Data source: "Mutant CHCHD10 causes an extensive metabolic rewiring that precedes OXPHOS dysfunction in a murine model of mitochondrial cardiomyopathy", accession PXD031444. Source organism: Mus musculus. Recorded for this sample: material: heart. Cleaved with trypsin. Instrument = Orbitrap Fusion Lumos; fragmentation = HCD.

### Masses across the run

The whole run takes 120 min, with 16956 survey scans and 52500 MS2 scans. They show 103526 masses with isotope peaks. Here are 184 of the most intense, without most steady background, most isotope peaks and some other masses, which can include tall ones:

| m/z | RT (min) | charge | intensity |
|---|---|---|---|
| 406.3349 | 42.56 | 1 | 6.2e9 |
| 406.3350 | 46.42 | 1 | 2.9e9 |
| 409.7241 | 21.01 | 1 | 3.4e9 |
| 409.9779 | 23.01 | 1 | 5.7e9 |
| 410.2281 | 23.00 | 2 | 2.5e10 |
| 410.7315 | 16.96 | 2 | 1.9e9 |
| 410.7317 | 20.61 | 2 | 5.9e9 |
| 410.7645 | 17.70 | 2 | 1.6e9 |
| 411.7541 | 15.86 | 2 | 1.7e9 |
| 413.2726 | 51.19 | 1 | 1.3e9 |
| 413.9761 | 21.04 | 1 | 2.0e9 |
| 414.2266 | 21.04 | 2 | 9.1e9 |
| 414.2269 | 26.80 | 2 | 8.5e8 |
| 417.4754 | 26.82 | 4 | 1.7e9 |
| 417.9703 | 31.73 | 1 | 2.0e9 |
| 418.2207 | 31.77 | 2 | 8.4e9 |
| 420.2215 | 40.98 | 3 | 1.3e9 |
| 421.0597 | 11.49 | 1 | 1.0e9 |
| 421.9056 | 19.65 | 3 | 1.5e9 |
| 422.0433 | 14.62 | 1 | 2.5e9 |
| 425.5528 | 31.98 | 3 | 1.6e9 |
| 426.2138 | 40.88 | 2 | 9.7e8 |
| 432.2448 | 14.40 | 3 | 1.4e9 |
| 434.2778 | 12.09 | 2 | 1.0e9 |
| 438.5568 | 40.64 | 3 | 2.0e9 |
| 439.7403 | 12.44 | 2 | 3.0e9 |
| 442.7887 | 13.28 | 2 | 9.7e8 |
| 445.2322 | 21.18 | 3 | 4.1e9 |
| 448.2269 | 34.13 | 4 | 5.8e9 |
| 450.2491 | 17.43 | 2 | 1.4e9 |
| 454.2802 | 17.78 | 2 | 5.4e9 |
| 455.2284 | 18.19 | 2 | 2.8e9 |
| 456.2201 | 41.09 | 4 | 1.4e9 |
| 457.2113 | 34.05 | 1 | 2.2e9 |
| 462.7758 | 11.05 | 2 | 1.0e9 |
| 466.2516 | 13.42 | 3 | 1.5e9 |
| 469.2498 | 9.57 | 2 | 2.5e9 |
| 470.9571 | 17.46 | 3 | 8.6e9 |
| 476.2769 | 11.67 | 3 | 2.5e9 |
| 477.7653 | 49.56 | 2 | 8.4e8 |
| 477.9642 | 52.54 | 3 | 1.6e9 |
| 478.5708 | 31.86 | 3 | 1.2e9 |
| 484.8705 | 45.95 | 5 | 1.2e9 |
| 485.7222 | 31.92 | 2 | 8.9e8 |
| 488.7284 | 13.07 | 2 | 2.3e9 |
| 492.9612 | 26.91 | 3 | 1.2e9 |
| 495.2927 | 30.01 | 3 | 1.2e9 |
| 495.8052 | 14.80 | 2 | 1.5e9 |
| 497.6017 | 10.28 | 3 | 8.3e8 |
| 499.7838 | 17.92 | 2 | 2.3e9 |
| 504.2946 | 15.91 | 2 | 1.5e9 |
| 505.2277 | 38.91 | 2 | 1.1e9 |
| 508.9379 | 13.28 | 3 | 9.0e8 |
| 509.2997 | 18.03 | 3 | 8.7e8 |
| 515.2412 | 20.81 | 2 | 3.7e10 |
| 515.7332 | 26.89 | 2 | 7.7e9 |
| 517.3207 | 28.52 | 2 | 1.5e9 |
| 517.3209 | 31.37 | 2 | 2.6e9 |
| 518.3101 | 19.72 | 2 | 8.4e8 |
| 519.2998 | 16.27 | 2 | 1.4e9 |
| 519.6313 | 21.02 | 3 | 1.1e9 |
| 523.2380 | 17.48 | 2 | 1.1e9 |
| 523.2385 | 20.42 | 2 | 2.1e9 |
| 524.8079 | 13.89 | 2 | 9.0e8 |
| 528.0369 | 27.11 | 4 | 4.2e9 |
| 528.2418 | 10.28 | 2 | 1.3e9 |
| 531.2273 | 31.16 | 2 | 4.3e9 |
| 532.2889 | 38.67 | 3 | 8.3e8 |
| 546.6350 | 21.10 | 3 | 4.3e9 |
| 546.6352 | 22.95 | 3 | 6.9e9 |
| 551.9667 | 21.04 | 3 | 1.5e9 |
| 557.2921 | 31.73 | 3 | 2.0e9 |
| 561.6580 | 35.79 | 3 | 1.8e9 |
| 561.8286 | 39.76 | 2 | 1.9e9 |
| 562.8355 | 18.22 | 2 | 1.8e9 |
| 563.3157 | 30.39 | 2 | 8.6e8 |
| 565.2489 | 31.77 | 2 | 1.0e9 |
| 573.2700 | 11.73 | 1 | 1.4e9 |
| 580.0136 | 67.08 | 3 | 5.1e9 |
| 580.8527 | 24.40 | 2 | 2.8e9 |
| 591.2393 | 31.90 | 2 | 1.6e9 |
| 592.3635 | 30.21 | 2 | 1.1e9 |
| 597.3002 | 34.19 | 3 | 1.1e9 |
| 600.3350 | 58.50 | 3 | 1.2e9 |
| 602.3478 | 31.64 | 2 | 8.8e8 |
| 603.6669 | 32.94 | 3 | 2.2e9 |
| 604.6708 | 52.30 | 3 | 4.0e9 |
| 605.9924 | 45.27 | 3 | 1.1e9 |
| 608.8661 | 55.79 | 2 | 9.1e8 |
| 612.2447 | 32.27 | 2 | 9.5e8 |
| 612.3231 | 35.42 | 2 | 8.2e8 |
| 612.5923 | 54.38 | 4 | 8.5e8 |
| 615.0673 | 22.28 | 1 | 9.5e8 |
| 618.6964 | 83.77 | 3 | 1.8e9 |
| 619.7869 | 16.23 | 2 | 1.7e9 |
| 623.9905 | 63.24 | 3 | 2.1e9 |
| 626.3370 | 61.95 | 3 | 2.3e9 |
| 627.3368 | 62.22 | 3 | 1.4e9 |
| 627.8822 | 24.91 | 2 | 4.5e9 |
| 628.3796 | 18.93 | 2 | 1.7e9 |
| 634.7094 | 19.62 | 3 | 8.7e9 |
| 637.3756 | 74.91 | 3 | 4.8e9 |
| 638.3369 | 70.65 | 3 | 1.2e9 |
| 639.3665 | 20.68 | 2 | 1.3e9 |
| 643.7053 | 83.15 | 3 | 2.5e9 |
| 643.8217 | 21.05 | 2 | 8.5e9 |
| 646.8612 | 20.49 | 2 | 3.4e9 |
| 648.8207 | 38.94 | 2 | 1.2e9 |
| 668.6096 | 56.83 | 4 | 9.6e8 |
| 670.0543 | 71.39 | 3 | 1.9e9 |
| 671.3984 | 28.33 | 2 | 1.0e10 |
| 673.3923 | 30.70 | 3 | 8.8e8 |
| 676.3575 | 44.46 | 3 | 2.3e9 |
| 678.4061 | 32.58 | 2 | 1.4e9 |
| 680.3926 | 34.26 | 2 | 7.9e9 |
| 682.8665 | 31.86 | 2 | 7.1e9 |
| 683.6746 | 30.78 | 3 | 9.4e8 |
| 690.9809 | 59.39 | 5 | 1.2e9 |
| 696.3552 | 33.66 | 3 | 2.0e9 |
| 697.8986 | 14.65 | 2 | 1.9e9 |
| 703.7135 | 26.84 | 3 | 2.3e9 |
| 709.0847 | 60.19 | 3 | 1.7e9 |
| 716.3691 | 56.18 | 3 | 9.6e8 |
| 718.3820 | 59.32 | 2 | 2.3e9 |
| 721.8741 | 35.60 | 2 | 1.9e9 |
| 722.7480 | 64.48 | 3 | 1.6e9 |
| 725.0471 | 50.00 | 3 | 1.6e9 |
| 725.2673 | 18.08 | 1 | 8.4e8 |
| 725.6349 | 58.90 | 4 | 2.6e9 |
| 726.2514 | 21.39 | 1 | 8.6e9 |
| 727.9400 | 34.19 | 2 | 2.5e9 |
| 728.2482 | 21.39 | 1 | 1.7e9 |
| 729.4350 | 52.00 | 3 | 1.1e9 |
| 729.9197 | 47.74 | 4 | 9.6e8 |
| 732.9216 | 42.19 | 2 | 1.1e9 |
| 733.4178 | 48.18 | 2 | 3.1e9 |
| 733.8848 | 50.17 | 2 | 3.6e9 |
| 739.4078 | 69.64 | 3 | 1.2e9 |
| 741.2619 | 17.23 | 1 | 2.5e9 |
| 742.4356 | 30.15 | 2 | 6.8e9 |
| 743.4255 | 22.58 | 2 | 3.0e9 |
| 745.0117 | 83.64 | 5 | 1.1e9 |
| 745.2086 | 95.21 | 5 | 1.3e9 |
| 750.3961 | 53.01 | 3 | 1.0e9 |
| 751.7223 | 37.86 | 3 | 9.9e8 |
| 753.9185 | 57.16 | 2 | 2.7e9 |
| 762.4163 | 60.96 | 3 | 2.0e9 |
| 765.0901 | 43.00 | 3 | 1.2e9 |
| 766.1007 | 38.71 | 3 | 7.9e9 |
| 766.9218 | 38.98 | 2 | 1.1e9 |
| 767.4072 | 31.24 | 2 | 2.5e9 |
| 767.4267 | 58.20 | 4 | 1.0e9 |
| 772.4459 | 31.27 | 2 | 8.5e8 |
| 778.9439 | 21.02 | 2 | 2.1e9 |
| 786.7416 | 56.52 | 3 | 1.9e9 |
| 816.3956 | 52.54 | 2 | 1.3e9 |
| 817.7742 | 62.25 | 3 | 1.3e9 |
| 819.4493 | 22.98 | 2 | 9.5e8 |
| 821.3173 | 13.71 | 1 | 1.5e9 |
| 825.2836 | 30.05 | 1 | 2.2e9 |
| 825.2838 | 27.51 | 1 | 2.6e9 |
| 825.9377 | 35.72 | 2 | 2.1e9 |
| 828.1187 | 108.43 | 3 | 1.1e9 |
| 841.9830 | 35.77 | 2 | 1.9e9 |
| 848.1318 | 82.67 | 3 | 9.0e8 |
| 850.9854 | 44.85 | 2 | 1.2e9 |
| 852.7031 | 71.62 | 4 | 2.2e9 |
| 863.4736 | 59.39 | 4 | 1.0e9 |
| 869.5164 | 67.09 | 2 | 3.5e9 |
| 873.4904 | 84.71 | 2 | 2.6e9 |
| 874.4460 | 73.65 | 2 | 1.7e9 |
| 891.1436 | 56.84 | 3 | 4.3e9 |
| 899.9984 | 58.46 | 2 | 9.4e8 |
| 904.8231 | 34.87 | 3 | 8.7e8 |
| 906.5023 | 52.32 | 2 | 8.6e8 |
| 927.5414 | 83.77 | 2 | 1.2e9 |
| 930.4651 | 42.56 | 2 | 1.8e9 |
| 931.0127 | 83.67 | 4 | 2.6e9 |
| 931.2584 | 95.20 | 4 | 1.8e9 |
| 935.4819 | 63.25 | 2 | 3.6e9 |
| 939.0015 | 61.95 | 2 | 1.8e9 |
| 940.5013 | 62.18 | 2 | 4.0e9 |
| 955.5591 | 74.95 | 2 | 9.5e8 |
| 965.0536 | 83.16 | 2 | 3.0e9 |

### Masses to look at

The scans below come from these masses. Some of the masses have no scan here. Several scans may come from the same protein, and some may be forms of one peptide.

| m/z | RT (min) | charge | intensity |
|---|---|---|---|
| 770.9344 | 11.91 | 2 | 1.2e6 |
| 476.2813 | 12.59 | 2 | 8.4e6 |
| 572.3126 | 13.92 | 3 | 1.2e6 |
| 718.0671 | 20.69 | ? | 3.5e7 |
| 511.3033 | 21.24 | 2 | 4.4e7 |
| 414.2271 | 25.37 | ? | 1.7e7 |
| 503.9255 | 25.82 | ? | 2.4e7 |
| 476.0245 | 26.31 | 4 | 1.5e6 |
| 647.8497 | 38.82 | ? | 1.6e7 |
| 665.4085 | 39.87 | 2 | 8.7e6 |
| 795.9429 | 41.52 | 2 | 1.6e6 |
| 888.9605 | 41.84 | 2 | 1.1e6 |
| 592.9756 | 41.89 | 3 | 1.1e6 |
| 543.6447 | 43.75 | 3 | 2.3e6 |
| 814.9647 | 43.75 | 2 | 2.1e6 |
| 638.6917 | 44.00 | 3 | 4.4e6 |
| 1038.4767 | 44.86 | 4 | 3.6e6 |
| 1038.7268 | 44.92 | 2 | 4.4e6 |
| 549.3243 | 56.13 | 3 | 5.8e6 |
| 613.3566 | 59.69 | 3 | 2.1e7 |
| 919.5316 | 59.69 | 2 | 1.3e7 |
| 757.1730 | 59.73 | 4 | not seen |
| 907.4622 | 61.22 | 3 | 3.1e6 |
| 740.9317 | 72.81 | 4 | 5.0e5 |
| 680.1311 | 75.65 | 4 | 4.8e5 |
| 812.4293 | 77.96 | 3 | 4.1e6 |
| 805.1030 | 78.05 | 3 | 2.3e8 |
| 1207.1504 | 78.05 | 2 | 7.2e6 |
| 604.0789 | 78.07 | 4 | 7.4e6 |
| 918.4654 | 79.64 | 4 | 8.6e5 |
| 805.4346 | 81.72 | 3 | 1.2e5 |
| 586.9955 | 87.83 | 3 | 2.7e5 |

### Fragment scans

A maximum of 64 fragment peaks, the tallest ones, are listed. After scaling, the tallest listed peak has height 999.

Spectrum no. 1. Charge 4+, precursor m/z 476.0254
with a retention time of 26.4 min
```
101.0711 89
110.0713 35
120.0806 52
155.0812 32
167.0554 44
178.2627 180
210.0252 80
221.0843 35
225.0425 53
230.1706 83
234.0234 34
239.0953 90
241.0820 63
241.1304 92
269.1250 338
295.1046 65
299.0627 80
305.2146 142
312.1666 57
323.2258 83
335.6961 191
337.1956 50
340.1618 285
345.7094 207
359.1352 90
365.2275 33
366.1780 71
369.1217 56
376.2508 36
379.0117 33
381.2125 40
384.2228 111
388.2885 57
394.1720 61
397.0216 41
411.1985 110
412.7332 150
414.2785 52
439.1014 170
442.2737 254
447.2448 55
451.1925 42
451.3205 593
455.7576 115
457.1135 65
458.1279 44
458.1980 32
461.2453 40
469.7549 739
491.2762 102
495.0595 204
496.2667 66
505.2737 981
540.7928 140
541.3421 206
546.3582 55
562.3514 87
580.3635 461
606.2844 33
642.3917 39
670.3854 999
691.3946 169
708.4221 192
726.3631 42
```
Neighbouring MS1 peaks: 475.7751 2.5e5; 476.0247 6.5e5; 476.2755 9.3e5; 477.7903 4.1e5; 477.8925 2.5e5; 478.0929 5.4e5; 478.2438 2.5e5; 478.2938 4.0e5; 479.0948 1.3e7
Potential peptides: {"(tmtpro)-HVEPGNAAIQEK(tmtpro)": 0.99}
Source protein: Hydroxyacylglutathione hydrolase, mitochondrial (Hagh, Q99KB8)
Fragment assignments:
| m/z | ion |
|---|---|
| 451.32 | y1 |
| 580.36 | y2 |
| 708.42 | y3 |
| 442.27 | b1 |
| 541.34 | b2 |
| 670.39 | b3 |
| 335.70 | b3++ |
| 384.22 | b4++ |
| 412.73 | b5++ |
| 469.75 | b6++ |
| 505.27 | b7++ |
| 540.79 | b8++ |
| 562.35 | y2-H2O |
| 691.39 | y3-NH3 |
| 345.71 | y3-H2O++ |
| 461.25 | b6-NH3++ |
| 496.27 | b7-H2O++ |
| 414.28 | a1 |
| 642.39 | a3 |
| 155.08 | int(PG) |
| 269.13 | int(PGN) |
| 340.16 | int(PGNA) |
| 411.20 | int(PGNAA) |
| 101.07 | Q immonium |
| 110.07 | H immonium |
| 305.21 | cleaved tag |

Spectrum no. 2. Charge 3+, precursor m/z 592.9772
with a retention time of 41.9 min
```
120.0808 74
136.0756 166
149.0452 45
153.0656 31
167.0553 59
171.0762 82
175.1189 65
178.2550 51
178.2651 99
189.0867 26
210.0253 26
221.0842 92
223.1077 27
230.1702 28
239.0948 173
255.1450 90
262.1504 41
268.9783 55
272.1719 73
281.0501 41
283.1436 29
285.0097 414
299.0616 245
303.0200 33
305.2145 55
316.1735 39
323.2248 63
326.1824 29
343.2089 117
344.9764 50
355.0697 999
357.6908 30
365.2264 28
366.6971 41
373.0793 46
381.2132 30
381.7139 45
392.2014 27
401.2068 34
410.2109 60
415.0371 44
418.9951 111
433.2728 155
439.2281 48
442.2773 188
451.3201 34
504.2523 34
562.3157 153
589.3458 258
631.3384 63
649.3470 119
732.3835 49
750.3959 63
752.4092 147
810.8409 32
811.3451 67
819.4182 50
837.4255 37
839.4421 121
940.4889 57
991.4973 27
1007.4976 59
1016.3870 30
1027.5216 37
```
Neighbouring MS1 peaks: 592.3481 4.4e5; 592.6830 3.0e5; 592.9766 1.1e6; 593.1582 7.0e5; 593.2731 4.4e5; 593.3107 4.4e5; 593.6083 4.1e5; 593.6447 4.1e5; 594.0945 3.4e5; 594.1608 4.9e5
Potential peptides: {"(tmtpro)-QESTSTSYFVAPR": 0.99}
Source protein: Synaptopodin-2 (Synpo2, Q91YE8)
Fragment assignments:
| m/z | ion |
|---|---|
| 175.12 | y1 |
| 272.17 | y2 |
| 343.21 | y3 |
| 442.28 | y4 |
| 589.35 | y5 |
| 752.41 | y6 |
| 839.44 | y7 |
| 940.49 | y8 |
| 1027.52 | y9 |
| 433.27 | b1 |
| 562.32 | b2 |
| 649.35 | b3 |
| 750.40 | b4 |
| 837.43 | b5 |
| 255.15 | y2-NH3 |
| 326.18 | y3-NH3 |
| 631.34 | b3-H2O |
| 732.38 | b4-H2O |
| 819.42 | b5-H2O |
| 1007.50 | b7-H2O |
| 410.21 | int(YFV) |
| 120.08 | F immonium |
| 136.08 | Y immonium |
| 305.21 | cleaved tag |

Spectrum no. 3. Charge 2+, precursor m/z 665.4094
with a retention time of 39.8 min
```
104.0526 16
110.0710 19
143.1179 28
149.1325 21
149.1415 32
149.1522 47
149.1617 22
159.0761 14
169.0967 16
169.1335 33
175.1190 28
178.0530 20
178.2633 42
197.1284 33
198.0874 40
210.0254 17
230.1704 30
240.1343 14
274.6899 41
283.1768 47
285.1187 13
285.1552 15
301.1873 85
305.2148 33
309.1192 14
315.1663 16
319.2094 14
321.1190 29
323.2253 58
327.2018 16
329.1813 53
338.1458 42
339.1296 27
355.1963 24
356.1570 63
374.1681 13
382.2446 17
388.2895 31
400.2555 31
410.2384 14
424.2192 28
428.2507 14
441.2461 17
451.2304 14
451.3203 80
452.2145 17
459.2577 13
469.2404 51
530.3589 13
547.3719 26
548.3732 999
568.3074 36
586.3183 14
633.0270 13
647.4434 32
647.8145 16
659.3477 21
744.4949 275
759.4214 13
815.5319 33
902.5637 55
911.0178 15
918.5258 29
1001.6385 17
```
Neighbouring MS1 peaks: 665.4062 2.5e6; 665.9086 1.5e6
Potential peptides: {"GTGIVSAPVPK(tmtpro)": 0.99}
Source protein: Small ribosomal subunit protein uS5 (Rps2, P25444)
Fragment assignments:
| m/z | ion |
|---|---|
| 451.32 | y1 |
| 548.37 | y2 |
| 647.44 | y3 |
| 744.49 | y4 |
| 815.53 | y5 |
| 902.56 | y6 |
| 1001.64 | y7 |
| 159.08 | b2 |
| 329.18 | b4 |
| 428.25 | b5 |
| 586.32 | b7 |
| 530.36 | y2-H2O |
| 198.09 | b3-H2O |
| 410.24 | b5-H2O |
| 568.31 | b7-H2O |
| 301.19 | a4 |
| 400.26 | a5 |
| 169.10 | int(AP) |
| 169.13 | int(PV-CO) |
| 197.13 | int(PV) |
| 355.20 | int(VSAP) |
| 305.21 | cleaved tag |

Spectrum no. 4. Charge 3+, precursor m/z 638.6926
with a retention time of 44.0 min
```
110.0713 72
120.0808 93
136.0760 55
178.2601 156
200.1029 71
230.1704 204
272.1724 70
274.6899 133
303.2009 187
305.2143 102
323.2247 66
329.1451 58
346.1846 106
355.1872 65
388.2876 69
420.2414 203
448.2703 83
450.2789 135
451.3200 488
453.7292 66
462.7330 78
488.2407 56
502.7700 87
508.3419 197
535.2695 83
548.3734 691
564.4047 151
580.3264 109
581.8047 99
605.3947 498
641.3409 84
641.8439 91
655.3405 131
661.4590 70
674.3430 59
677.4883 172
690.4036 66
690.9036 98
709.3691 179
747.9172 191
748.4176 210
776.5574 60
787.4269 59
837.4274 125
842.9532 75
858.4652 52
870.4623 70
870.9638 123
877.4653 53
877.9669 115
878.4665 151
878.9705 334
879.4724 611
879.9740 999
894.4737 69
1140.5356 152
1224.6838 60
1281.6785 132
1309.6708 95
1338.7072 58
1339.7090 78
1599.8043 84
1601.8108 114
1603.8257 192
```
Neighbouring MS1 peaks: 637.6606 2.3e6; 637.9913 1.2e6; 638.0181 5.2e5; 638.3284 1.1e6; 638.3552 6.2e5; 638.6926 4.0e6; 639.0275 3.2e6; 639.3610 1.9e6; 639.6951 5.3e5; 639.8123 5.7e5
Potential peptides: {"(tmtpro)-SSTEQSSEILPK(tmtpro)": 0.99}
Source protein: Rab proteins geranylgeranyltransferase component A 1 (Chm, Q9QXG2)
Fragment assignments:
| m/z | ion |
|---|---|
| 451.32 | y1 |
| 548.37 | y2 |
| 274.69 | y2++ |
| 661.46 | y3 |
| 580.33 | b3 |
| 709.37 | b4 |
| 837.43 | b5 |
| 1140.54 | b8 |
| 305.21 | cleaved tag |

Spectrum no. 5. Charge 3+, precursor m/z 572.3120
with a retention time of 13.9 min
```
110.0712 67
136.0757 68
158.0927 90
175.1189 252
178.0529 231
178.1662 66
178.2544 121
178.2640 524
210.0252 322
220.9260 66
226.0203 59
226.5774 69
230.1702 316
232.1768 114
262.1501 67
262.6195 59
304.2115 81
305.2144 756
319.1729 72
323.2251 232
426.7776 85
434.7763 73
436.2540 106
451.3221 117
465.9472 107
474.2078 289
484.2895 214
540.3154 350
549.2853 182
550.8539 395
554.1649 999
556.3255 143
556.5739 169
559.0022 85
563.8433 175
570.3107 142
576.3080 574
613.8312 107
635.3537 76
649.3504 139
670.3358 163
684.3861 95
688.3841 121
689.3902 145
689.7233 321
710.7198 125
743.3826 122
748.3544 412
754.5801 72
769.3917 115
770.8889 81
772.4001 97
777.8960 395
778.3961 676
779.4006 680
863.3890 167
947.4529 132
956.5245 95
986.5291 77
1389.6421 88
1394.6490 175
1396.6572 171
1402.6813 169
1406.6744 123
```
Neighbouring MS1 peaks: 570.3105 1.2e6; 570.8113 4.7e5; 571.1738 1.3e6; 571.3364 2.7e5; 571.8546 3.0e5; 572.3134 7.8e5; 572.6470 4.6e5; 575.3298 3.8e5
Potential peptides: {"(tmtpro)-K(tmtpro)DDGDSAVGSR": 0.99}
Source protein: Enhancer of mRNA-decapping protein 4 (Edc4, Q3UJB9)
Fragment assignments:
| m/z | ion |
|---|---|
| 175.12 | y1 |
| 262.15 | y2 |
| 319.17 | y3 |
| 576.31 | y6 |
| 748.35 | y8 |
| 863.39 | y9 |
| 426.78 | b2++ |
| 484.29 | b3++ |
| 570.31 | b5++ |
| 613.83 | b6++ |
| 649.35 | b7++ |
| 158.09 | y1-NH3 |
| 305.21 | cleaved tag |

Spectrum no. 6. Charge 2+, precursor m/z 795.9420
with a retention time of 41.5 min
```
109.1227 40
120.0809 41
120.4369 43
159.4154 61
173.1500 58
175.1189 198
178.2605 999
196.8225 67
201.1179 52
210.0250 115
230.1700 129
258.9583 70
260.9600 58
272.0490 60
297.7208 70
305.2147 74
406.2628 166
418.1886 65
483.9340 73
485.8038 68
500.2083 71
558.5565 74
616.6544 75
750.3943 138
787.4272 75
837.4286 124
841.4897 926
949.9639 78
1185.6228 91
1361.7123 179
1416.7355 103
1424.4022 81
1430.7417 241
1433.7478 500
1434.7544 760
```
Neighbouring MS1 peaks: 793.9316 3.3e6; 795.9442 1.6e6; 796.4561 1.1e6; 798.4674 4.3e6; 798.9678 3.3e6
Potential peptides: {"(tmtpro)-TQTDSPLNGVVR": 0.70}
Source protein: Vascular cell adhesion protein 1 (Vcam1, P29533), if the peptide is right
Fragment assignments:
| m/z | ion |
|---|---|
| 175.12 | y1 |
| 841.49 | y8 |
| 1185.62 | y11 |
| 406.26 | b1 |
| 750.39 | b4 |
| 837.43 | b5 |
| 787.43 | parent-NH3++ |
| 305.21 | cleaved tag |

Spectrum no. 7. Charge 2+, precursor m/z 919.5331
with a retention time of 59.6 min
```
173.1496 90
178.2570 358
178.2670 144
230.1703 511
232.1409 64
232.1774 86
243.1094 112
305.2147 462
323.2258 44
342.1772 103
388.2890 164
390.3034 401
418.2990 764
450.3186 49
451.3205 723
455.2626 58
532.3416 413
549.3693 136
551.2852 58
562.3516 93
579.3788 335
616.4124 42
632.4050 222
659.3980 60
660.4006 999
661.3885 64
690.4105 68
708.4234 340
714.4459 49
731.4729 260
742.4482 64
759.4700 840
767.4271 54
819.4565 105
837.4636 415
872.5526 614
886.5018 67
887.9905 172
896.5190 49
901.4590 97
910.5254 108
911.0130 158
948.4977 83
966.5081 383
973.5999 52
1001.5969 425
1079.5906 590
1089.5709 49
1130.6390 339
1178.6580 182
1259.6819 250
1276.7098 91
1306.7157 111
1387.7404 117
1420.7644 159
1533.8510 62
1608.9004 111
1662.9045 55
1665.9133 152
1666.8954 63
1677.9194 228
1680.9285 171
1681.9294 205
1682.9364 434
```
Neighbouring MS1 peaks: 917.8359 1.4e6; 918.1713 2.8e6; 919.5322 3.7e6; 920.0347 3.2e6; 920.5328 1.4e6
Potential peptides: {"(tmtpro)-LNQVLEEEQK(tmtpro)": 0.99}
Source protein: Ubiquinone biosynthesis protein COQ9, mitochondrial (Coq9, Q8K1Z0)
Fragment assignments:
| m/z | ion |
|---|---|
| 451.32 | y1 |
| 579.38 | y2 |
| 708.42 | y3 |
| 837.46 | y4 |
| 966.51 | y5 |
| 1079.59 | y6 |
| 1178.66 | y7 |
| 1306.72 | y8 |
| 1420.76 | y9 |
| 418.30 | b1 |
| 532.34 | b2 |
| 660.40 | b3 |
| 759.47 | b4 |
| 872.55 | b5 |
| 1001.60 | b6 |
| 1130.64 | b7 |
| 1259.68 | b8 |
| 1387.74 | b9 |
| 562.35 | y2-NH3 |
| 690.41 | y3-H2O |
| 819.46 | y4-H2O |
| 948.50 | y5-H2O |
| 742.45 | b4-NH3 |
| 390.30 | a1 |
| 632.41 | a3 |
| 731.47 | a4 |
| 973.60 | a6 |
| 910.53 | parent-H2O++ |
| 911.01 | parent-NH3++ |
| 243.11 | int(NQ) |
| 342.18 | int(NQV) |
| 455.26 | int(NQVL) |
| 305.21 | cleaved tag |

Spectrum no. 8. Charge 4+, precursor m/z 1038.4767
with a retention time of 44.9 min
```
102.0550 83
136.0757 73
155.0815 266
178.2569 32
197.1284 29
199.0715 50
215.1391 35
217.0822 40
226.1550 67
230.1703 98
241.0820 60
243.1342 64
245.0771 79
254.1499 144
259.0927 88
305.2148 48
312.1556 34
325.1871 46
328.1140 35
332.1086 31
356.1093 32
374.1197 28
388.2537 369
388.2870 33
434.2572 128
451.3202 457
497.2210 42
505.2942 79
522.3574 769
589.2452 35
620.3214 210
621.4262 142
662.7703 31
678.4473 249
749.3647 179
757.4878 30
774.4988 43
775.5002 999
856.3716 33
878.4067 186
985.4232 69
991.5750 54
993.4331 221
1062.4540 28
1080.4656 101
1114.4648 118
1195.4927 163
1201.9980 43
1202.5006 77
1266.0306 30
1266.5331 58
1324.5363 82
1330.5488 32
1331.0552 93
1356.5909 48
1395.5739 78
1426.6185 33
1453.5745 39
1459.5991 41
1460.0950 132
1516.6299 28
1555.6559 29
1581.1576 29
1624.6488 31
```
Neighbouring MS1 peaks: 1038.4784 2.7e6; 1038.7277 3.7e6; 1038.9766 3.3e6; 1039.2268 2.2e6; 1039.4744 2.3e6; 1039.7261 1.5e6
Potential peptides: {"(tmtpro)-EADEEDSDEETSYPERSEQEEELESEPGVAK(tmtpro)": 0.99}
Source protein: Mitochondrial transcription rescue factor 1 (Mtres1, Q9CQF4)
Fragment assignments:
| m/z | ion |
|---|---|
| 451.32 | y1 |
| 522.36 | y2 |
| 621.43 | y3 |
| 678.45 | y4 |
| 775.50 | y5 |
| 388.25 | y5++ |
| 991.58 | y7 |
| 434.26 | b1 |
| 505.29 | b2 |
| 620.32 | b3 |
| 749.36 | b4 |
| 878.41 | b5 |
| 993.43 | b6 |
| 1080.47 | b7 |
| 1195.49 | b8 |
| 1324.54 | b9 |
| 1453.57 | b10 |
| 1202.00 | b18++ |
| 1266.03 | b19++ |
| 1330.55 | b20++ |
| 1459.60 | b22++ |
| 1062.45 | b7-H2O |
| 155.08 | int(PG) |
| 199.07 | int(SE-H2O) |
| 215.14 | int(EL-CO) |
| 217.08 | int(SE) |
| 241.08 | int(EE-H2O) |
| 243.13 | int(EL) |
| 245.08 | int(DE) |
| 254.15 | int(PGV) |
| 259.09 | int(EE) |
| 325.19 | int(PGVA) |
| 332.11 | int(EDS) |
| 356.11 | int(DEE-H2O) |
| 374.12 | int(DEE) |
| 102.06 | E immonium |
| 136.08 | Y immonium |
| 305.21 | cleaved tag |
| 1202.50 | b18++ 13C |
| 1266.53 | b19++ 13C |
| 1331.06 | b20++ 13C |
| 1460.10 | b22++ 13C |

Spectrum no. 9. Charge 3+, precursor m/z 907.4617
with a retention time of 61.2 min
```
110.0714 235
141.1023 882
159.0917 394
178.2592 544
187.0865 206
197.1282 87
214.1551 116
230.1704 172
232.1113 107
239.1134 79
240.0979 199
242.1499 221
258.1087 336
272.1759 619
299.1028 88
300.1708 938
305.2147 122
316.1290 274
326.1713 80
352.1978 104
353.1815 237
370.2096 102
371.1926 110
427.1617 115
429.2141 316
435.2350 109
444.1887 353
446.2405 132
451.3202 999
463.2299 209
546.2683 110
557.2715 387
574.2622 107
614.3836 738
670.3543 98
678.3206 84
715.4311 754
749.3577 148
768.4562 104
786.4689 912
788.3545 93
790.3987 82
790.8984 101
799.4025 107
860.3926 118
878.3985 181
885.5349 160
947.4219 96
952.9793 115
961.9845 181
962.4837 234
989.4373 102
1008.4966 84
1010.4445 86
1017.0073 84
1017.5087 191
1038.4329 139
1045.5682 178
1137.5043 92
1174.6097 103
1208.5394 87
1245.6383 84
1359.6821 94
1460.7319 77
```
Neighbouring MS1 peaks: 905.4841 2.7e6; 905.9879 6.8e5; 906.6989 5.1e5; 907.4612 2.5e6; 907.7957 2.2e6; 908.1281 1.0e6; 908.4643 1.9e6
Potential peptides: {"IWEQIQPDLHTNAEC(cam)VATYK(tmtpro)": 0.99}
Source protein: Aminoacyl tRNA synthase complex-interacting multifunctional protein 1 (Aimp1, P31230)
Fragment assignments:
| m/z | ion |
|---|---|
| 451.32 | y1 |
| 614.38 | y2 |
| 715.43 | y3 |
| 786.47 | y4 |
| 885.53 | y5 |
| 1045.57 | y6 |
| 1174.61 | y7 |
| 1245.64 | y8 |
| 1359.68 | y9 |
| 1460.73 | y10 |
| 799.40 | y11++ |
| 961.98 | y14++ |
| 300.17 | b2 |
| 429.21 | b3 |
| 557.27 | b4 |
| 670.35 | b5 |
| 768.46 | y4-H2O |
| 790.40 | y11-H2O++ |
| 952.98 | y14-H2O++ |
| 1017.01 | y15-H2O++ |
| 1017.51 | y15-NH3++ |
| 272.18 | a2 |
| 214.16 | int(QI-CO) |
| 239.11 | int(HT) |
| 240.10 | int(EQ-H2O) |
| 242.15 | int(QI) |
| 258.11 | int(EQ) |
| 316.13 | int(WE) |
| 326.17 | int(PDL) |
| 352.20 | int(LHT) |
| 353.18 | int(EQI-H2O) |
| 370.21 | int(QIQ) |
| 371.19 | int(EQI) |
| 444.19 | int(WEQ) |
| 463.23 | int(PDLH) |
| 678.32 | int(PDLHTN) |
| 110.07 | H immonium |
| 159.09 | W immonium |
| 305.21 | cleaved tag |
| 790.90 | y11-H2O++ 13C |
| 962.48 | y14++ 13C |

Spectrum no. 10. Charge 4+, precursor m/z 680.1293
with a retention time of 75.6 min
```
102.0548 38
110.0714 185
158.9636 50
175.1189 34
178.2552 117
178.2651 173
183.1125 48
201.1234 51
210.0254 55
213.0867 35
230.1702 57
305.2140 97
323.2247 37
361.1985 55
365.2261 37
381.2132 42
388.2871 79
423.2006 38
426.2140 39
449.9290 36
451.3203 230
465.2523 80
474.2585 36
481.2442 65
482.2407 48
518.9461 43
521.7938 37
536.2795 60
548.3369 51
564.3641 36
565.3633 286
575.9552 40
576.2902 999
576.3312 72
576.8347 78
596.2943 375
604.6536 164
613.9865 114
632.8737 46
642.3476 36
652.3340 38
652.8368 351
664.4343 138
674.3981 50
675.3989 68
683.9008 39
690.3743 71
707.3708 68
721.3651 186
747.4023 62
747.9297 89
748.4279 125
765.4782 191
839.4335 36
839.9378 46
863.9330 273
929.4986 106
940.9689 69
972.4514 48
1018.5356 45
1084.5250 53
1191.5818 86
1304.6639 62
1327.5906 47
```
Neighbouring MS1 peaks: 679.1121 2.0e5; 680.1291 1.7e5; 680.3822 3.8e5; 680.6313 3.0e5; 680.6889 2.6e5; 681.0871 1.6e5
Potential peptides: {"(tmtpro)-EREEDIDLHLGDILTVNK(tmtpro)": 0.99}
Source protein: Phosphatidylinositol 3-kinase regulatory subunit alpha (Pik3r1, P26450)
Fragment assignments:
| m/z | ion |
|---|---|
| 451.32 | y1 |
| 565.36 | y2 |
| 664.43 | y3 |
| 765.48 | y4 |
| 482.24 | b5++ |
| 1191.58 | b7 |
| 596.29 | b7++ |
| 1304.66 | b8 |
| 652.84 | b8++ |
| 721.37 | b9++ |
| 481.24 | b9+++ |
| 518.95 | b10+++ |
| 863.93 | b12++ |
| 576.29 | b12+++ |
| 613.99 | b13+++ |
| 548.34 | y2-NH3 |
| 1018.54 | b15-H2O++ |
| 183.11 | int(TV-H2O) |
| 201.12 | int(TV) |
| 423.20 | int(HLGD) |
| 102.05 | E immonium |
| 110.07 | H immonium |
| 305.21 | cleaved tag |

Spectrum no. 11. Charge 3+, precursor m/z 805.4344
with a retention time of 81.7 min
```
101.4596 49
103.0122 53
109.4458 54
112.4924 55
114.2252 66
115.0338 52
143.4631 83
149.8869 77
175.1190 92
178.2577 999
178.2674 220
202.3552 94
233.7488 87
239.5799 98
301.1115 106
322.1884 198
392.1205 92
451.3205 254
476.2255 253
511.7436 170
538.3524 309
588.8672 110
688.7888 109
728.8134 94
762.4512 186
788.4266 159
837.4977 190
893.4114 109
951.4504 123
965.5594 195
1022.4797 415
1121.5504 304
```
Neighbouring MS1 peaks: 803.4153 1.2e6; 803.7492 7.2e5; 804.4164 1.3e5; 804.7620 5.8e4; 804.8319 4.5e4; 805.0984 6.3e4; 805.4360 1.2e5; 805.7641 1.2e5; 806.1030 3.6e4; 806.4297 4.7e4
Potential peptides: {"(tmtpro)-Q(deam)AEMEGAVQSIQGELSK(tmtpro)": 0.80}
Source protein: Caveolae-associated protein 1 (Cavin1, O54724), if the peptide is right
Fragment assignments:
| m/z | ion |
|---|---|
| 451.32 | y1 |
| 538.35 | y2 |
| 837.50 | y5 |
| 965.56 | y6 |
| 951.45 | b6 |
| 1022.48 | b7 |
| 1121.55 | b8 |

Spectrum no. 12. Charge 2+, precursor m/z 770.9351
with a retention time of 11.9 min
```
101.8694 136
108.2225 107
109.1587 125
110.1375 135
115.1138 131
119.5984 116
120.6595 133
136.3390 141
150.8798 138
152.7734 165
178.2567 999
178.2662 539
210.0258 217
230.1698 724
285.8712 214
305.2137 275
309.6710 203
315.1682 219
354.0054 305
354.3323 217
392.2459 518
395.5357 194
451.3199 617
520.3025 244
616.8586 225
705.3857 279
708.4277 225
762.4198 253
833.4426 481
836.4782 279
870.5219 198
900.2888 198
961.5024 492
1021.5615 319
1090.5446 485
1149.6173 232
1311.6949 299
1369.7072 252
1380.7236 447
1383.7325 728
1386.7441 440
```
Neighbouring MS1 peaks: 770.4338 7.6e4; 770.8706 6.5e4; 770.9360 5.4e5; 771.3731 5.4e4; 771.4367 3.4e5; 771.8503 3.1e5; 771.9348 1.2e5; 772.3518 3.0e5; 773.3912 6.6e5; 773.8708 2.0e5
Potential peptides: {"(tmtpro)-SQGQQQEK(tmtpro)": 0.99}
Source protein: Arf-GAP domain and FG repeat-containing protein 1 (Agfg1, Q8K2K6)
Fragment assignments:
| m/z | ion |
|---|---|
| 451.32 | y1 |
| 708.43 | y3 |
| 836.48 | y4 |
| 1021.56 | y6 |
| 1149.62 | y7 |
| 392.25 | b1 |
| 520.30 | b2 |
| 705.39 | b4 |
| 833.44 | b5 |
| 961.50 | b6 |
| 1090.54 | b7 |
| 762.42 | parent-NH3++ |
| 305.21 | cleaved tag |

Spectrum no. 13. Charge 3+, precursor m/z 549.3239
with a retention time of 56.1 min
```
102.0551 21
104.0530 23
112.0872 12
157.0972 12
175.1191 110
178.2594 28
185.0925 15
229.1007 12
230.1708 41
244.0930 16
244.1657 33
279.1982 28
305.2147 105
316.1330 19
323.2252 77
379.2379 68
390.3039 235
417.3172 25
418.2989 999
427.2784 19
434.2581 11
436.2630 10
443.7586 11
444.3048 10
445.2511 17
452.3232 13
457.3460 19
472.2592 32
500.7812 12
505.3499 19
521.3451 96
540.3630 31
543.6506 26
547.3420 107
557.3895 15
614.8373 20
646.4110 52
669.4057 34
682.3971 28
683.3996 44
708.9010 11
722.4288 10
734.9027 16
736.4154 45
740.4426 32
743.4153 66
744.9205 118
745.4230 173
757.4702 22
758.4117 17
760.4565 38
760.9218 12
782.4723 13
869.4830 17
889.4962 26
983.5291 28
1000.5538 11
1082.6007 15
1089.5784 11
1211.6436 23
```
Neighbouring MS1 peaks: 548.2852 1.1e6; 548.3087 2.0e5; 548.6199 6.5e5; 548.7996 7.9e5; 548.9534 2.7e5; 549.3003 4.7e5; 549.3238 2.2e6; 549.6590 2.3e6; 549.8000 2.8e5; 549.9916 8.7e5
Potential peptides: {"(tmtpro)-LEVNEAELLRR": 0.99}
Source protein: Caveolae-associated protein 1 (Cavin1, O54724)
Fragment assignments:
| m/z | ion |
|---|---|
| 175.12 | y1 |
| 444.30 | y3 |
| 557.39 | y4 |
| 279.20 | y4++ |
| 757.47 | y6 |
| 379.24 | y6++ |
| 443.76 | y7++ |
| 1000.55 | y8 |
| 500.78 | y8++ |
| 614.84 | y10++ |
| 418.30 | b1 |
| 547.34 | b2 |
| 646.41 | b3 |
| 760.46 | b4 |
| 889.50 | b5 |
| 1089.58 | b7 |
| 427.28 | y3-NH3 |
| 540.36 | y4-NH3 |
| 669.41 | y5-NH3 |
| 740.44 | y6-NH3 |
| 869.48 | y7-NH3 |
| 983.53 | y8-NH3 |
| 1082.60 | y9-NH3 |
| 1211.64 | y10-NH3 |
| 390.30 | a1 |
| 543.65 | parent-NH3+++ |
| 244.09 | int(NE) |
| 102.06 | E immonium |
| 112.09 | R-NH3 immonium |
| 305.21 | cleaved tag |

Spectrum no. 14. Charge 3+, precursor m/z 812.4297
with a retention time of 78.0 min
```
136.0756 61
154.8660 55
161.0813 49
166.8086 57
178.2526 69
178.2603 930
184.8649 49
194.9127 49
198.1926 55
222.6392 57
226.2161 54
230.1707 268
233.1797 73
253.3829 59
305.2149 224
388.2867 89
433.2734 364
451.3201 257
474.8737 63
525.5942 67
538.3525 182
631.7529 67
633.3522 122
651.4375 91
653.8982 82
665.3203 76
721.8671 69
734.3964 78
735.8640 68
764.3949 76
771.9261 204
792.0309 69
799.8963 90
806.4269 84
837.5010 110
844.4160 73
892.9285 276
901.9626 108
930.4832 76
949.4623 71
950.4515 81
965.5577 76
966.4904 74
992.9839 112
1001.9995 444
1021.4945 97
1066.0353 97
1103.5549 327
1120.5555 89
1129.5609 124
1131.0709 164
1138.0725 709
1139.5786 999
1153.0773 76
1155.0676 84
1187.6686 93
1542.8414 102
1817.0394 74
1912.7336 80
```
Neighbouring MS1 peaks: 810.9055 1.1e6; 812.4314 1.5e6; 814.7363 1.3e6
Potential peptides: no peptide assigned

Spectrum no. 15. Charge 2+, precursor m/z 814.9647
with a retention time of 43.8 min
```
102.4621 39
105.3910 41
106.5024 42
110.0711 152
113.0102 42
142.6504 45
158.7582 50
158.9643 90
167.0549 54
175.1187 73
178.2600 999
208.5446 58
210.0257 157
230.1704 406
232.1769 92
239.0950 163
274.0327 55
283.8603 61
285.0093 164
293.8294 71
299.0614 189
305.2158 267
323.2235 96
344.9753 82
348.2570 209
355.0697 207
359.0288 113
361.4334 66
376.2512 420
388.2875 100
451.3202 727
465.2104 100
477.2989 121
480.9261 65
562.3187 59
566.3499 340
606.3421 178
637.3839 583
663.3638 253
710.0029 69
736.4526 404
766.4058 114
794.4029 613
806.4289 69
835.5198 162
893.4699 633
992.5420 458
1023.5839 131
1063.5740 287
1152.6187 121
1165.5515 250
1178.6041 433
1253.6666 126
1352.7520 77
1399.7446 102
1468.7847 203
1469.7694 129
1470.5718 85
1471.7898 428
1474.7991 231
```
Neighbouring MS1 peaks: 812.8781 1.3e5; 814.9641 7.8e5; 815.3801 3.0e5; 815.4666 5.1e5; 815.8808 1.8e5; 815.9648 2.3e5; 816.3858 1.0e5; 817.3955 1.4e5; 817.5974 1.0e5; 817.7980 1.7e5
Potential peptides: {"(tmtpro)-ATEGMVVADK(tmtpro)": 0.99}
Source protein: Proteasome subunit beta type-7 (Psmb7, P70195)
Fragment assignments:
| m/z | ion |
|---|---|
| 451.32 | y1 |
| 566.35 | y2 |
| 637.38 | y3 |
| 736.45 | y4 |
| 835.52 | y5 |
| 1023.58 | y7 |
| 1152.62 | y8 |
| 1253.67 | y9 |
| 376.25 | b1 |
| 477.30 | b2 |
| 606.34 | b3 |
| 663.36 | b4 |
| 794.40 | b5 |
| 893.47 | b6 |
| 992.54 | b7 |
| 1063.57 | b8 |
| 1178.60 | b9 |
| 348.26 | a1 |
| 766.41 | a5 |
| 305.22 | cleaved tag |

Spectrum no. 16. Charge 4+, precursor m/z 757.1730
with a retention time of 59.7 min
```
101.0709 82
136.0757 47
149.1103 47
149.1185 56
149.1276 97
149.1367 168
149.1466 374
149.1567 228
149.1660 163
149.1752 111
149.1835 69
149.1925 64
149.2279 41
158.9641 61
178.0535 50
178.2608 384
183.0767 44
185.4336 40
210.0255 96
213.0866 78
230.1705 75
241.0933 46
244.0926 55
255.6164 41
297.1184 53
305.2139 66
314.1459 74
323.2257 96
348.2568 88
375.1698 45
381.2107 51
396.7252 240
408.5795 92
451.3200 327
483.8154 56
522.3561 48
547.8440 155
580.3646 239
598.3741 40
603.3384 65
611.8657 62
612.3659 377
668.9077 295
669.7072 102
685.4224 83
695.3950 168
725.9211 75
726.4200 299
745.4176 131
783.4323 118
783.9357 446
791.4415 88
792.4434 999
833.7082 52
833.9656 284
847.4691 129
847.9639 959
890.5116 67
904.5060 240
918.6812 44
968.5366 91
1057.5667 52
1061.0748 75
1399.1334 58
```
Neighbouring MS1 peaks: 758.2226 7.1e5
Potential peptides: {"(tmtpro)-K(tmtpro)AGTQELDDQIQANLPDEK(tmtpro)": 0.99}
Source protein: Calpain-1 catalytic subunit (Capn1, O35350)
Fragment assignments:
| m/z | ion |
|---|---|
| 451.32 | y1 |
| 580.36 | y2 |
| 695.40 | y3 |
| 792.44 | y4 |
| 396.73 | y4++ |
| 483.82 | b4++ |
| 547.84 | b5++ |
| 612.37 | b6++ |
| 668.91 | b7++ |
| 726.42 | b8++ |
| 783.94 | b9++ |
| 847.96 | b10++ |
| 904.51 | b11++ |
| 968.54 | b12++ |
| 1061.07 | b14++ |
| 213.09 | int(PD) |
| 244.09 | int(DQ) |
| 314.15 | int(QAN) |
| 101.07 | Q immonium |
| 305.21 | cleaved tag |

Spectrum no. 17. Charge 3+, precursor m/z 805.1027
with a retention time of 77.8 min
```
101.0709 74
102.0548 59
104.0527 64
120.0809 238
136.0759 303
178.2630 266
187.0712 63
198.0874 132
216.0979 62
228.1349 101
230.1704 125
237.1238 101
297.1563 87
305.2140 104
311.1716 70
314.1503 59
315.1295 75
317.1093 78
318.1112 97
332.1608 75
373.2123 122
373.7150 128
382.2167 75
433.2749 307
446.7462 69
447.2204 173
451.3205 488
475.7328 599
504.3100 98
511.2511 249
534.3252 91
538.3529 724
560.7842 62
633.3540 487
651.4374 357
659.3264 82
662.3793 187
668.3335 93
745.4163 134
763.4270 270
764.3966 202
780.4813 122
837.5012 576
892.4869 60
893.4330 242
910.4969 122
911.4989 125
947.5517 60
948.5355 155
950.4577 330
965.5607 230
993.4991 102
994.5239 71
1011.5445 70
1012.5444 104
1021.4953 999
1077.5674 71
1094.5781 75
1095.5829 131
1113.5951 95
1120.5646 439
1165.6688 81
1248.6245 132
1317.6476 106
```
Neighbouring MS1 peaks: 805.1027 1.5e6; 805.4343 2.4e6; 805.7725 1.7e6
Potential peptides: {"(tmtpro)-QAEMEGAVQSIQGELSK(tmtpro)": 0.99}
Source protein: Caveolae-associated protein 1 (Cavin1, O54724)
Fragment assignments:
| m/z | ion |
|---|---|
| 451.32 | y1 |
| 538.35 | y2 |
| 651.44 | y3 |
| 780.48 | y4 |
| 837.50 | y5 |
| 965.56 | y6 |
| 1165.67 | y8 |
| 433.27 | b1 |
| 504.31 | b2 |
| 633.35 | b3 |
| 764.40 | b4 |
| 893.43 | b5 |
| 950.46 | b6 |
| 1021.50 | b7 |
| 1120.56 | b8 |
| 1248.62 | b9 |
| 947.55 | y6-H2O |
| 948.54 | y6-NH3 |
| 1317.65 | b10-H2O |
| 993.50 | a7 |
| 187.07 | int(EG) |
| 198.09 | int(QS-H2O) |
| 216.10 | int(QS) |
| 228.13 | int(VQ) |
| 315.13 | int(QGE) |
| 318.11 | int(MEG) |
| 101.07 | Q immonium |
| 102.05 | E immonium |
| 104.05 | M immonium |
| 305.21 | cleaved tag |

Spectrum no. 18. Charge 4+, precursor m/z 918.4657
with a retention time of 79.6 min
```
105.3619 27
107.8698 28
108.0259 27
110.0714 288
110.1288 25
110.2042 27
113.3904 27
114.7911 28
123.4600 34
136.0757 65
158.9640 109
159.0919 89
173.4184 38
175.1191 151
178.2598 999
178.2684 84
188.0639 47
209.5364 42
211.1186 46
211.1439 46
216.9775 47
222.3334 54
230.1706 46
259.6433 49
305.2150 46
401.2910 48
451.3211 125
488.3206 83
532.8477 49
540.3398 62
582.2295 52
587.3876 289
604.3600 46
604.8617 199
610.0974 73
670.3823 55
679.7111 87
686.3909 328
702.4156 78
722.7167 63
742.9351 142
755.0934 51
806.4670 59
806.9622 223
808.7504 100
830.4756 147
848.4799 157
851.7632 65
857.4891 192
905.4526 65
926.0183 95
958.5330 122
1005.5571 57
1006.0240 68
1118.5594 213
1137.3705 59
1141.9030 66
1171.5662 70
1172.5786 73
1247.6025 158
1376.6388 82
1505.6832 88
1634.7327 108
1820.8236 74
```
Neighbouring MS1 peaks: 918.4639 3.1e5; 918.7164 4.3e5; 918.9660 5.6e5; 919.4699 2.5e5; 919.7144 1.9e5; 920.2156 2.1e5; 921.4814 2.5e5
Potential peptides: {"(tmtpro)-ENVK(tmtpro)EYLQTHWEEEEC(cam)QQDVSLLR": 0.99}
Source protein: Enolase-phosphatase E1 (Enoph1, Q8BGB7)
Fragment assignments:
| m/z | ion |
|---|---|
| 175.12 | y1 |
| 401.29 | y3 |
| 488.32 | y4 |
| 587.39 | y5 |
| 702.42 | y6 |
| 830.48 | y7 |
| 958.53 | y8 |
| 1118.56 | y9 |
| 1247.60 | y10 |
| 1376.64 | y11 |
| 1505.68 | y12 |
| 1634.73 | y13 |
| 1820.82 | y14 |
| 540.34 | b4++ |
| 604.86 | b5++ |
| 686.39 | b6++ |
| 742.94 | b7++ |
| 806.96 | b8++ |
| 857.49 | b9++ |
| 926.02 | b10++ |
| 679.71 | b11+++ |
| 722.72 | b12+++ |
| 808.75 | b14+++ |
| 851.76 | b15+++ |
| 848.48 | b9-H2O++ |
| 582.23 | int(HWEE) |
| 110.07 | H immonium |
| 136.08 | Y immonium |
| 159.09 | W immonium |
| 305.22 | cleaved tag |

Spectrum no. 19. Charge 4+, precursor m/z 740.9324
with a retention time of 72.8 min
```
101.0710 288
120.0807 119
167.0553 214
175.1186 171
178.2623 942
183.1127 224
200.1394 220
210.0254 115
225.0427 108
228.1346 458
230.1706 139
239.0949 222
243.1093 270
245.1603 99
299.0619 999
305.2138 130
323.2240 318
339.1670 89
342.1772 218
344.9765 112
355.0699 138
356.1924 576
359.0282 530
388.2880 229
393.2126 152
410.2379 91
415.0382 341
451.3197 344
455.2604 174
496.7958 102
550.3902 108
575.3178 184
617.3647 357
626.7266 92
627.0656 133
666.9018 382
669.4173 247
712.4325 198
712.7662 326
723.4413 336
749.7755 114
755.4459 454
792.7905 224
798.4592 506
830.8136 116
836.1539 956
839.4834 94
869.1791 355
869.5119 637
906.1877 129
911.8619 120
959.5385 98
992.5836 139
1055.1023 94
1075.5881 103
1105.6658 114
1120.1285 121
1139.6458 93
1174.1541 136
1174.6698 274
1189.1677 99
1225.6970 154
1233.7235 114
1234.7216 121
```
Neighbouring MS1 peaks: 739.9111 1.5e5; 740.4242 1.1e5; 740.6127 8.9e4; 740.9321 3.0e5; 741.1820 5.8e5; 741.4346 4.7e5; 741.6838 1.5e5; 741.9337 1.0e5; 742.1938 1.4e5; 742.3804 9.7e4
Potential peptides: {"LNQVLEEEQK(tmtpro)LVQLGQAEK(tmtpro)R": 0.99}
Source protein: Ubiquinone biosynthesis protein COQ9, mitochondrial (Coq9, Q8K1Z0)
Fragment assignments:
| m/z | ion |
|---|---|
| 175.12 | y1 |
| 992.58 | y6 |
| 496.80 | y6++ |
| 1105.67 | y7 |
| 1233.72 | y8 |
| 617.36 | y8++ |
| 666.90 | y9++ |
| 723.44 | y10++ |
| 626.73 | y11+++ |
| 669.42 | y12+++ |
| 712.43 | y13+++ |
| 755.45 | y14+++ |
| 798.46 | y15+++ |
| 836.15 | y16+++ |
| 869.18 | y17+++ |
| 911.86 | y18+++ |
| 228.13 | b2 |
| 356.19 | b3 |
| 455.26 | b4 |
| 339.17 | b3-NH3 |
| 200.14 | a2 |
| 342.18 | int(NQV) |
| 101.07 | Q immonium |
| 305.21 | cleaved tag |
| 627.07 | y11+++ 13C |
| 712.77 | y13+++ 13C |
| 869.51 | y17+++ 13C |
| 1234.72 | y8 13C |

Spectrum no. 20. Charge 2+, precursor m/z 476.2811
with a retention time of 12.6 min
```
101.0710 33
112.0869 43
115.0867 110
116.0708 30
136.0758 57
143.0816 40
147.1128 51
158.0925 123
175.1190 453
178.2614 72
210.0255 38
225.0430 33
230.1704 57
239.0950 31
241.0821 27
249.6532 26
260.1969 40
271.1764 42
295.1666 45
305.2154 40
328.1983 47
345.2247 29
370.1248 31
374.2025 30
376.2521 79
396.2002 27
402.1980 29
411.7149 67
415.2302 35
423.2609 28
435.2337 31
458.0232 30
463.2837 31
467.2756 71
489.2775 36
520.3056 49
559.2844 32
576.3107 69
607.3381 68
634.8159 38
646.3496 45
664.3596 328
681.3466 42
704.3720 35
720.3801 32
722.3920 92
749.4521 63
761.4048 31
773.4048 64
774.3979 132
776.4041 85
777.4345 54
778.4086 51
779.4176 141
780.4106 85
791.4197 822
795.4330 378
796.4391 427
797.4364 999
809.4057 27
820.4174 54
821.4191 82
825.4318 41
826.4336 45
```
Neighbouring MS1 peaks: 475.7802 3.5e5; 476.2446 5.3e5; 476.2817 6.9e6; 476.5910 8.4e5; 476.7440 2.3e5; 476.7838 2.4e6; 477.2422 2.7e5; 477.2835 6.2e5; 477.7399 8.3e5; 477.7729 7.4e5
Potential peptides: {"(tmtpro)-ASGSGLR": 0.99}
Source protein: Synaptopodin-2 (Synpo2, Q91YE8)
Fragment assignments:
| m/z | ion |
|---|---|
| 175.12 | y1 |
| 345.22 | y3 |
| 489.28 | y5 |
| 576.31 | y6 |
| 376.25 | b1 |
| 463.28 | b2 |
| 520.31 | b3 |
| 607.34 | b4 |
| 664.36 | b5 |
| 158.09 | y1-NH3 |
| 271.18 | y2-NH3 |
| 328.20 | y3-NH3 |
| 415.23 | y4-NH3 |
| 559.28 | y6-NH3 |
| 646.35 | b5-H2O |
| 467.28 | parent-H2O++ |
| 112.09 | R-NH3 immonium |
| 305.22 | cleaved tag |

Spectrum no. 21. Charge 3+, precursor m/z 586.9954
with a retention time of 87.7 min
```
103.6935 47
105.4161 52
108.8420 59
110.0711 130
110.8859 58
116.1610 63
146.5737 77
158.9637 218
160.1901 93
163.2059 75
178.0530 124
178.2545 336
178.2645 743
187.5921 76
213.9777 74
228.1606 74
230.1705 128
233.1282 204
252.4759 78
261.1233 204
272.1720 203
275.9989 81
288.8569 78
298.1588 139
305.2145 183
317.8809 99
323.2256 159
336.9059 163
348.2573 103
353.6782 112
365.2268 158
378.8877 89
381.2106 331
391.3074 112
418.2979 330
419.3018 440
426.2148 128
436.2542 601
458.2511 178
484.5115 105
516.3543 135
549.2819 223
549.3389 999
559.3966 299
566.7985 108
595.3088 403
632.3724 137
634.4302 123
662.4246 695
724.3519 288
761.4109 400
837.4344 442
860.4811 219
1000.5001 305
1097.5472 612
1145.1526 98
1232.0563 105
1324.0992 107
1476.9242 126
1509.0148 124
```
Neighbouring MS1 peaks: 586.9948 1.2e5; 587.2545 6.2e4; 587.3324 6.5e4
Potential peptides: {"(tmtpro)-MLIPYIEHWPR": 0.99}
Source protein: Ubiquinone biosynthesis protein COQ9, mitochondrial (Coq9, Q8K1Z0)
Fragment assignments:
| m/z | ion |
|---|---|
| 272.17 | y2 |
| 458.25 | y3 |
| 595.31 | y4 |
| 298.16 | y4++ |
| 724.35 | y5 |
| 837.43 | y6 |
| 1000.50 | y7 |
| 1097.55 | y8 |
| 549.28 | y8++ |
| 436.25 | b1 |
| 549.34 | b2 |
| 662.42 | b3 |
| 353.68 | y5-H2O++ |
| 634.43 | a3 |
| 233.13 | int(PY-CO) |
| 261.12 | int(PY) |
| 110.07 | H immonium |
| 305.21 | cleaved tag |

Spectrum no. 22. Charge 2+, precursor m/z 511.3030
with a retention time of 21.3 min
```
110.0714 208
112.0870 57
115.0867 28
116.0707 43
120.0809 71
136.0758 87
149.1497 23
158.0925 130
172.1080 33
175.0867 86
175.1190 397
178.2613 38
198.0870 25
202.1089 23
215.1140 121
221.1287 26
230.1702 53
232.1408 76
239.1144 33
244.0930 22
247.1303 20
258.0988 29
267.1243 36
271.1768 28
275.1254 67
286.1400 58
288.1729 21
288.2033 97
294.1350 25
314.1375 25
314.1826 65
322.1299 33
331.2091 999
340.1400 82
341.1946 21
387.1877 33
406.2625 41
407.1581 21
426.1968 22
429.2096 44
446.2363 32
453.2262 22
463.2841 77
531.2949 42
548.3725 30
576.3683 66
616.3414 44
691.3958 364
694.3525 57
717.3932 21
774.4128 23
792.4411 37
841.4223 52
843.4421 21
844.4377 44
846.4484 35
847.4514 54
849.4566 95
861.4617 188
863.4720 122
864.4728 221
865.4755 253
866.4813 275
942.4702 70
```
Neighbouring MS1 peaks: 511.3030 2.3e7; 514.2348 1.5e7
Potential peptides: {"(tmtpro)-TGLDVGR": 0.99}
Source protein: Mitochondrial transcription rescue factor 1 (Mtres1, Q9CQF4)
Fragment assignments:
| m/z | ion |
|---|---|
| 175.12 | y1 |
| 232.14 | y2 |
| 331.21 | y3 |
| 446.24 | y4 |
| 616.34 | y6 |
| 406.26 | b1 |
| 463.28 | b2 |
| 576.37 | b3 |
| 691.40 | b4 |
| 158.09 | y1-NH3 |
| 215.11 | y2-NH3 |
| 314.18 | y3-NH3 |
| 429.21 | y4-NH3 |
| 548.37 | a3 |
| 286.14 | int(GLD) |
| 112.09 | R-NH3 immonium |

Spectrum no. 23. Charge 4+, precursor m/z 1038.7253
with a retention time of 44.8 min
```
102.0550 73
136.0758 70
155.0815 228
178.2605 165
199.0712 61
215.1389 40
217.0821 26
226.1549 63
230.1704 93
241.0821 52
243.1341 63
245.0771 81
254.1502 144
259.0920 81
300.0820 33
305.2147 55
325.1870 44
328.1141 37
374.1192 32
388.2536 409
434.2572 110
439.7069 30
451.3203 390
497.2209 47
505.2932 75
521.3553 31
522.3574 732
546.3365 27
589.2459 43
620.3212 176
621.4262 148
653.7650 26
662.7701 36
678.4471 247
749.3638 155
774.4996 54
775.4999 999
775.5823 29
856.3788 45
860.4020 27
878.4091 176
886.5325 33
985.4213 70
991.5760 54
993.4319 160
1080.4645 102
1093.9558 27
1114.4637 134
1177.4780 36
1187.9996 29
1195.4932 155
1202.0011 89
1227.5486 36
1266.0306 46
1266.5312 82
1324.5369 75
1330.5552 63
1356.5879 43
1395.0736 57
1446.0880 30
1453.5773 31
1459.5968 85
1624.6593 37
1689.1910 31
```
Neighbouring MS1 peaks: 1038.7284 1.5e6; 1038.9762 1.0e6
Potential peptides: {"(tmtpro)-EADEEDSDEETSYPERSEQEEELESEPGVAK(tmtpro) selected as M+1": 0.99}
Source protein: Mitochondrial transcription rescue factor 1 (Mtres1, Q9CQF4)
Fragment assignments:
| m/z | ion |
|---|---|
| 451.32 | y1 |
| 522.36 | y2 |
| 621.43 | y3 |
| 678.45 | y4 |
| 775.50 | y5 |
| 388.25 | y5++ |
| 991.58 | y7 |
| 434.26 | b1 |
| 505.29 | b2 |
| 620.32 | b3 |
| 749.36 | b4 |
| 878.41 | b5 |
| 993.43 | b6 |
| 1080.46 | b7 |
| 1195.49 | b8 |
| 1324.54 | b9 |
| 1453.58 | b10 |
| 1093.96 | b16++ |
| 1202.00 | b18++ |
| 1266.03 | b19++ |
| 1330.56 | b20++ |
| 1395.07 | b21++ |
| 1459.60 | b22++ |
| 886.53 | y6-H2O |
| 860.40 | b5-H2O |
| 1177.48 | b8-H2O |
| 155.08 | int(PG) |
| 199.07 | int(SE-H2O) |
| 215.14 | int(EL-CO) |
| 217.08 | int(SE) |
| 241.08 | int(EE-H2O) |
| 243.13 | int(EL) |
| 245.08 | int(DE) |
| 254.15 | int(PGV) |
| 259.09 | int(EE) |
| 325.19 | int(PGVA) |
| 374.12 | int(DEE) |
| 102.06 | E immonium |
| 136.08 | Y immonium |
| 305.21 | cleaved tag |
| 1266.53 | b19++ 13C |

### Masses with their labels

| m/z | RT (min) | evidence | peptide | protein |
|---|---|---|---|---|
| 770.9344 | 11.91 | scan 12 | (tmtpro)-SQGQQQEK(tmtpro) | Agfg1 |
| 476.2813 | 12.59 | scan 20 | (tmtpro)-ASGSGLR | Synpo2 |
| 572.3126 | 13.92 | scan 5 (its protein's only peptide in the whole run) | (tmtpro)-K(tmtpro)DDGDSAVGSR | Edc4 (rests on one peptide) |
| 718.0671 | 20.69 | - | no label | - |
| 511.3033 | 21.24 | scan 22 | (tmtpro)-TGLDVGR | Mtres1 |
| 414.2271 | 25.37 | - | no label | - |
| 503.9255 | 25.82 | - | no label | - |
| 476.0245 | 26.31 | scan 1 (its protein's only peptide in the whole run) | (tmtpro)-HVEPGNAAIQEK(tmtpro) | Hagh (rests on one peptide) |
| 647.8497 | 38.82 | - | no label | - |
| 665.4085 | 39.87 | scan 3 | GTGIVSAPVPK(tmtpro) | Rps2 |
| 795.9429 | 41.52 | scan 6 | (tmtpro)-TQTDSPLNGVVR (uncertain) | Vcam1, if the peptide is right |
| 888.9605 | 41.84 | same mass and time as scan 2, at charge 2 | (tmtpro)-QESTSTSYFVAPR | Synpo2 |
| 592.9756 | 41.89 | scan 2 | (tmtpro)-QESTSTSYFVAPR | Synpo2 |
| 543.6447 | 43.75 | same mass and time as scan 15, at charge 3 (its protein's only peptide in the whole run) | (tmtpro)-ATEGMVVADK(tmtpro) | Psmb7 (rests on one peptide) |
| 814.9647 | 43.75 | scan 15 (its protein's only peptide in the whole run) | (tmtpro)-ATEGMVVADK(tmtpro) | Psmb7 (rests on one peptide) |
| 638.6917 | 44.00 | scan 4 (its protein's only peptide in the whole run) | (tmtpro)-SSTEQSSEILPK(tmtpro) | Chm (rests on one peptide) |
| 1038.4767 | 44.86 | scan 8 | (tmtpro)-EADEEDSDEETSYPERSEQEEELESEPGVAK(tmtpro) | Mtres1 |
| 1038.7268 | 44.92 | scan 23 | (tmtpro)-EADEEDSDEETSYPERSEQEEELESEPGVAK(tmtpro) selected as M+1 | Mtres1 |
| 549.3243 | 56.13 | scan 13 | (tmtpro)-LEVNEAELLRR | Cavin1 |
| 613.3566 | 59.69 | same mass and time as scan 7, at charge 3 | (tmtpro)-LNQVLEEEQK(tmtpro) | Coq9 |
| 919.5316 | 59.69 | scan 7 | (tmtpro)-LNQVLEEEQK(tmtpro) | Coq9 |
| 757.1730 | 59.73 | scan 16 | (tmtpro)-K(tmtpro)AGTQELDDQIQANLPDEK(tmtpro) | Capn1 |
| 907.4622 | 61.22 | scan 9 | IWEQIQPDLHTNAEC(cam)VATYK(tmtpro) | Aimp1 |
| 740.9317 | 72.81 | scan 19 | LNQVLEEEQK(tmtpro)LVQLGQAEK(tmtpro)R | Coq9 |
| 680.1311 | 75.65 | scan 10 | (tmtpro)-EREEDIDLHLGDILTVNK(tmtpro) | Pik3r1 |
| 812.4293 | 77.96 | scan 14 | no label | - |
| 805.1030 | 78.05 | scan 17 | (tmtpro)-QAEMEGAVQSIQGELSK(tmtpro) | Cavin1 |
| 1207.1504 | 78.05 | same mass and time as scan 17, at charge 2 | (tmtpro)-QAEMEGAVQSIQGELSK(tmtpro) | Cavin1 |
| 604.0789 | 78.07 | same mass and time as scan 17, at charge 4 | (tmtpro)-QAEMEGAVQSIQGELSK(tmtpro) | Cavin1 |
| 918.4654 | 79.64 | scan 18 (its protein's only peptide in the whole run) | (tmtpro)-ENVK(tmtpro)EYLQTHWEEEEC(cam)QQDVSLLR | Enoph1 (rests on one peptide) |
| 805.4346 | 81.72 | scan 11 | (tmtpro)-Q(deam)AEMEGAVQSIQGELSK(tmtpro) (uncertain) | Cavin1, if the peptide is right |
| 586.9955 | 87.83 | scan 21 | (tmtpro)-MLIPYIEHWPR | Coq9 |

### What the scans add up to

- Scans 2 and 20: 2 peptides of Synaptopodin-2 (Synpo2, Q91YE8). These scans cover residues 42-48 and 1053-1065 of its 1087 residues.
- Scans 7, 19 and 21: 3 peptides of Ubiquinone biosynthesis protein COQ9, mitochondrial (Coq9, Q8K1Z0). These scans cover residues 152-171 and 187-197 of its 313 residues.
- Scans 8, 22 and 23: 2 peptides of Mitochondrial transcription rescue factor 1 (Mtres1, Q9CQF4). These scans cover residues 100-130 and 150-156 of its 240 residues.
- Scans 13 and 17: 2 peptides of Caveolae-associated protein 1 (Cavin1, O54724). These scans cover residues 81-97 and 140-150 of its 392 residues. Scan 11 may belong here too.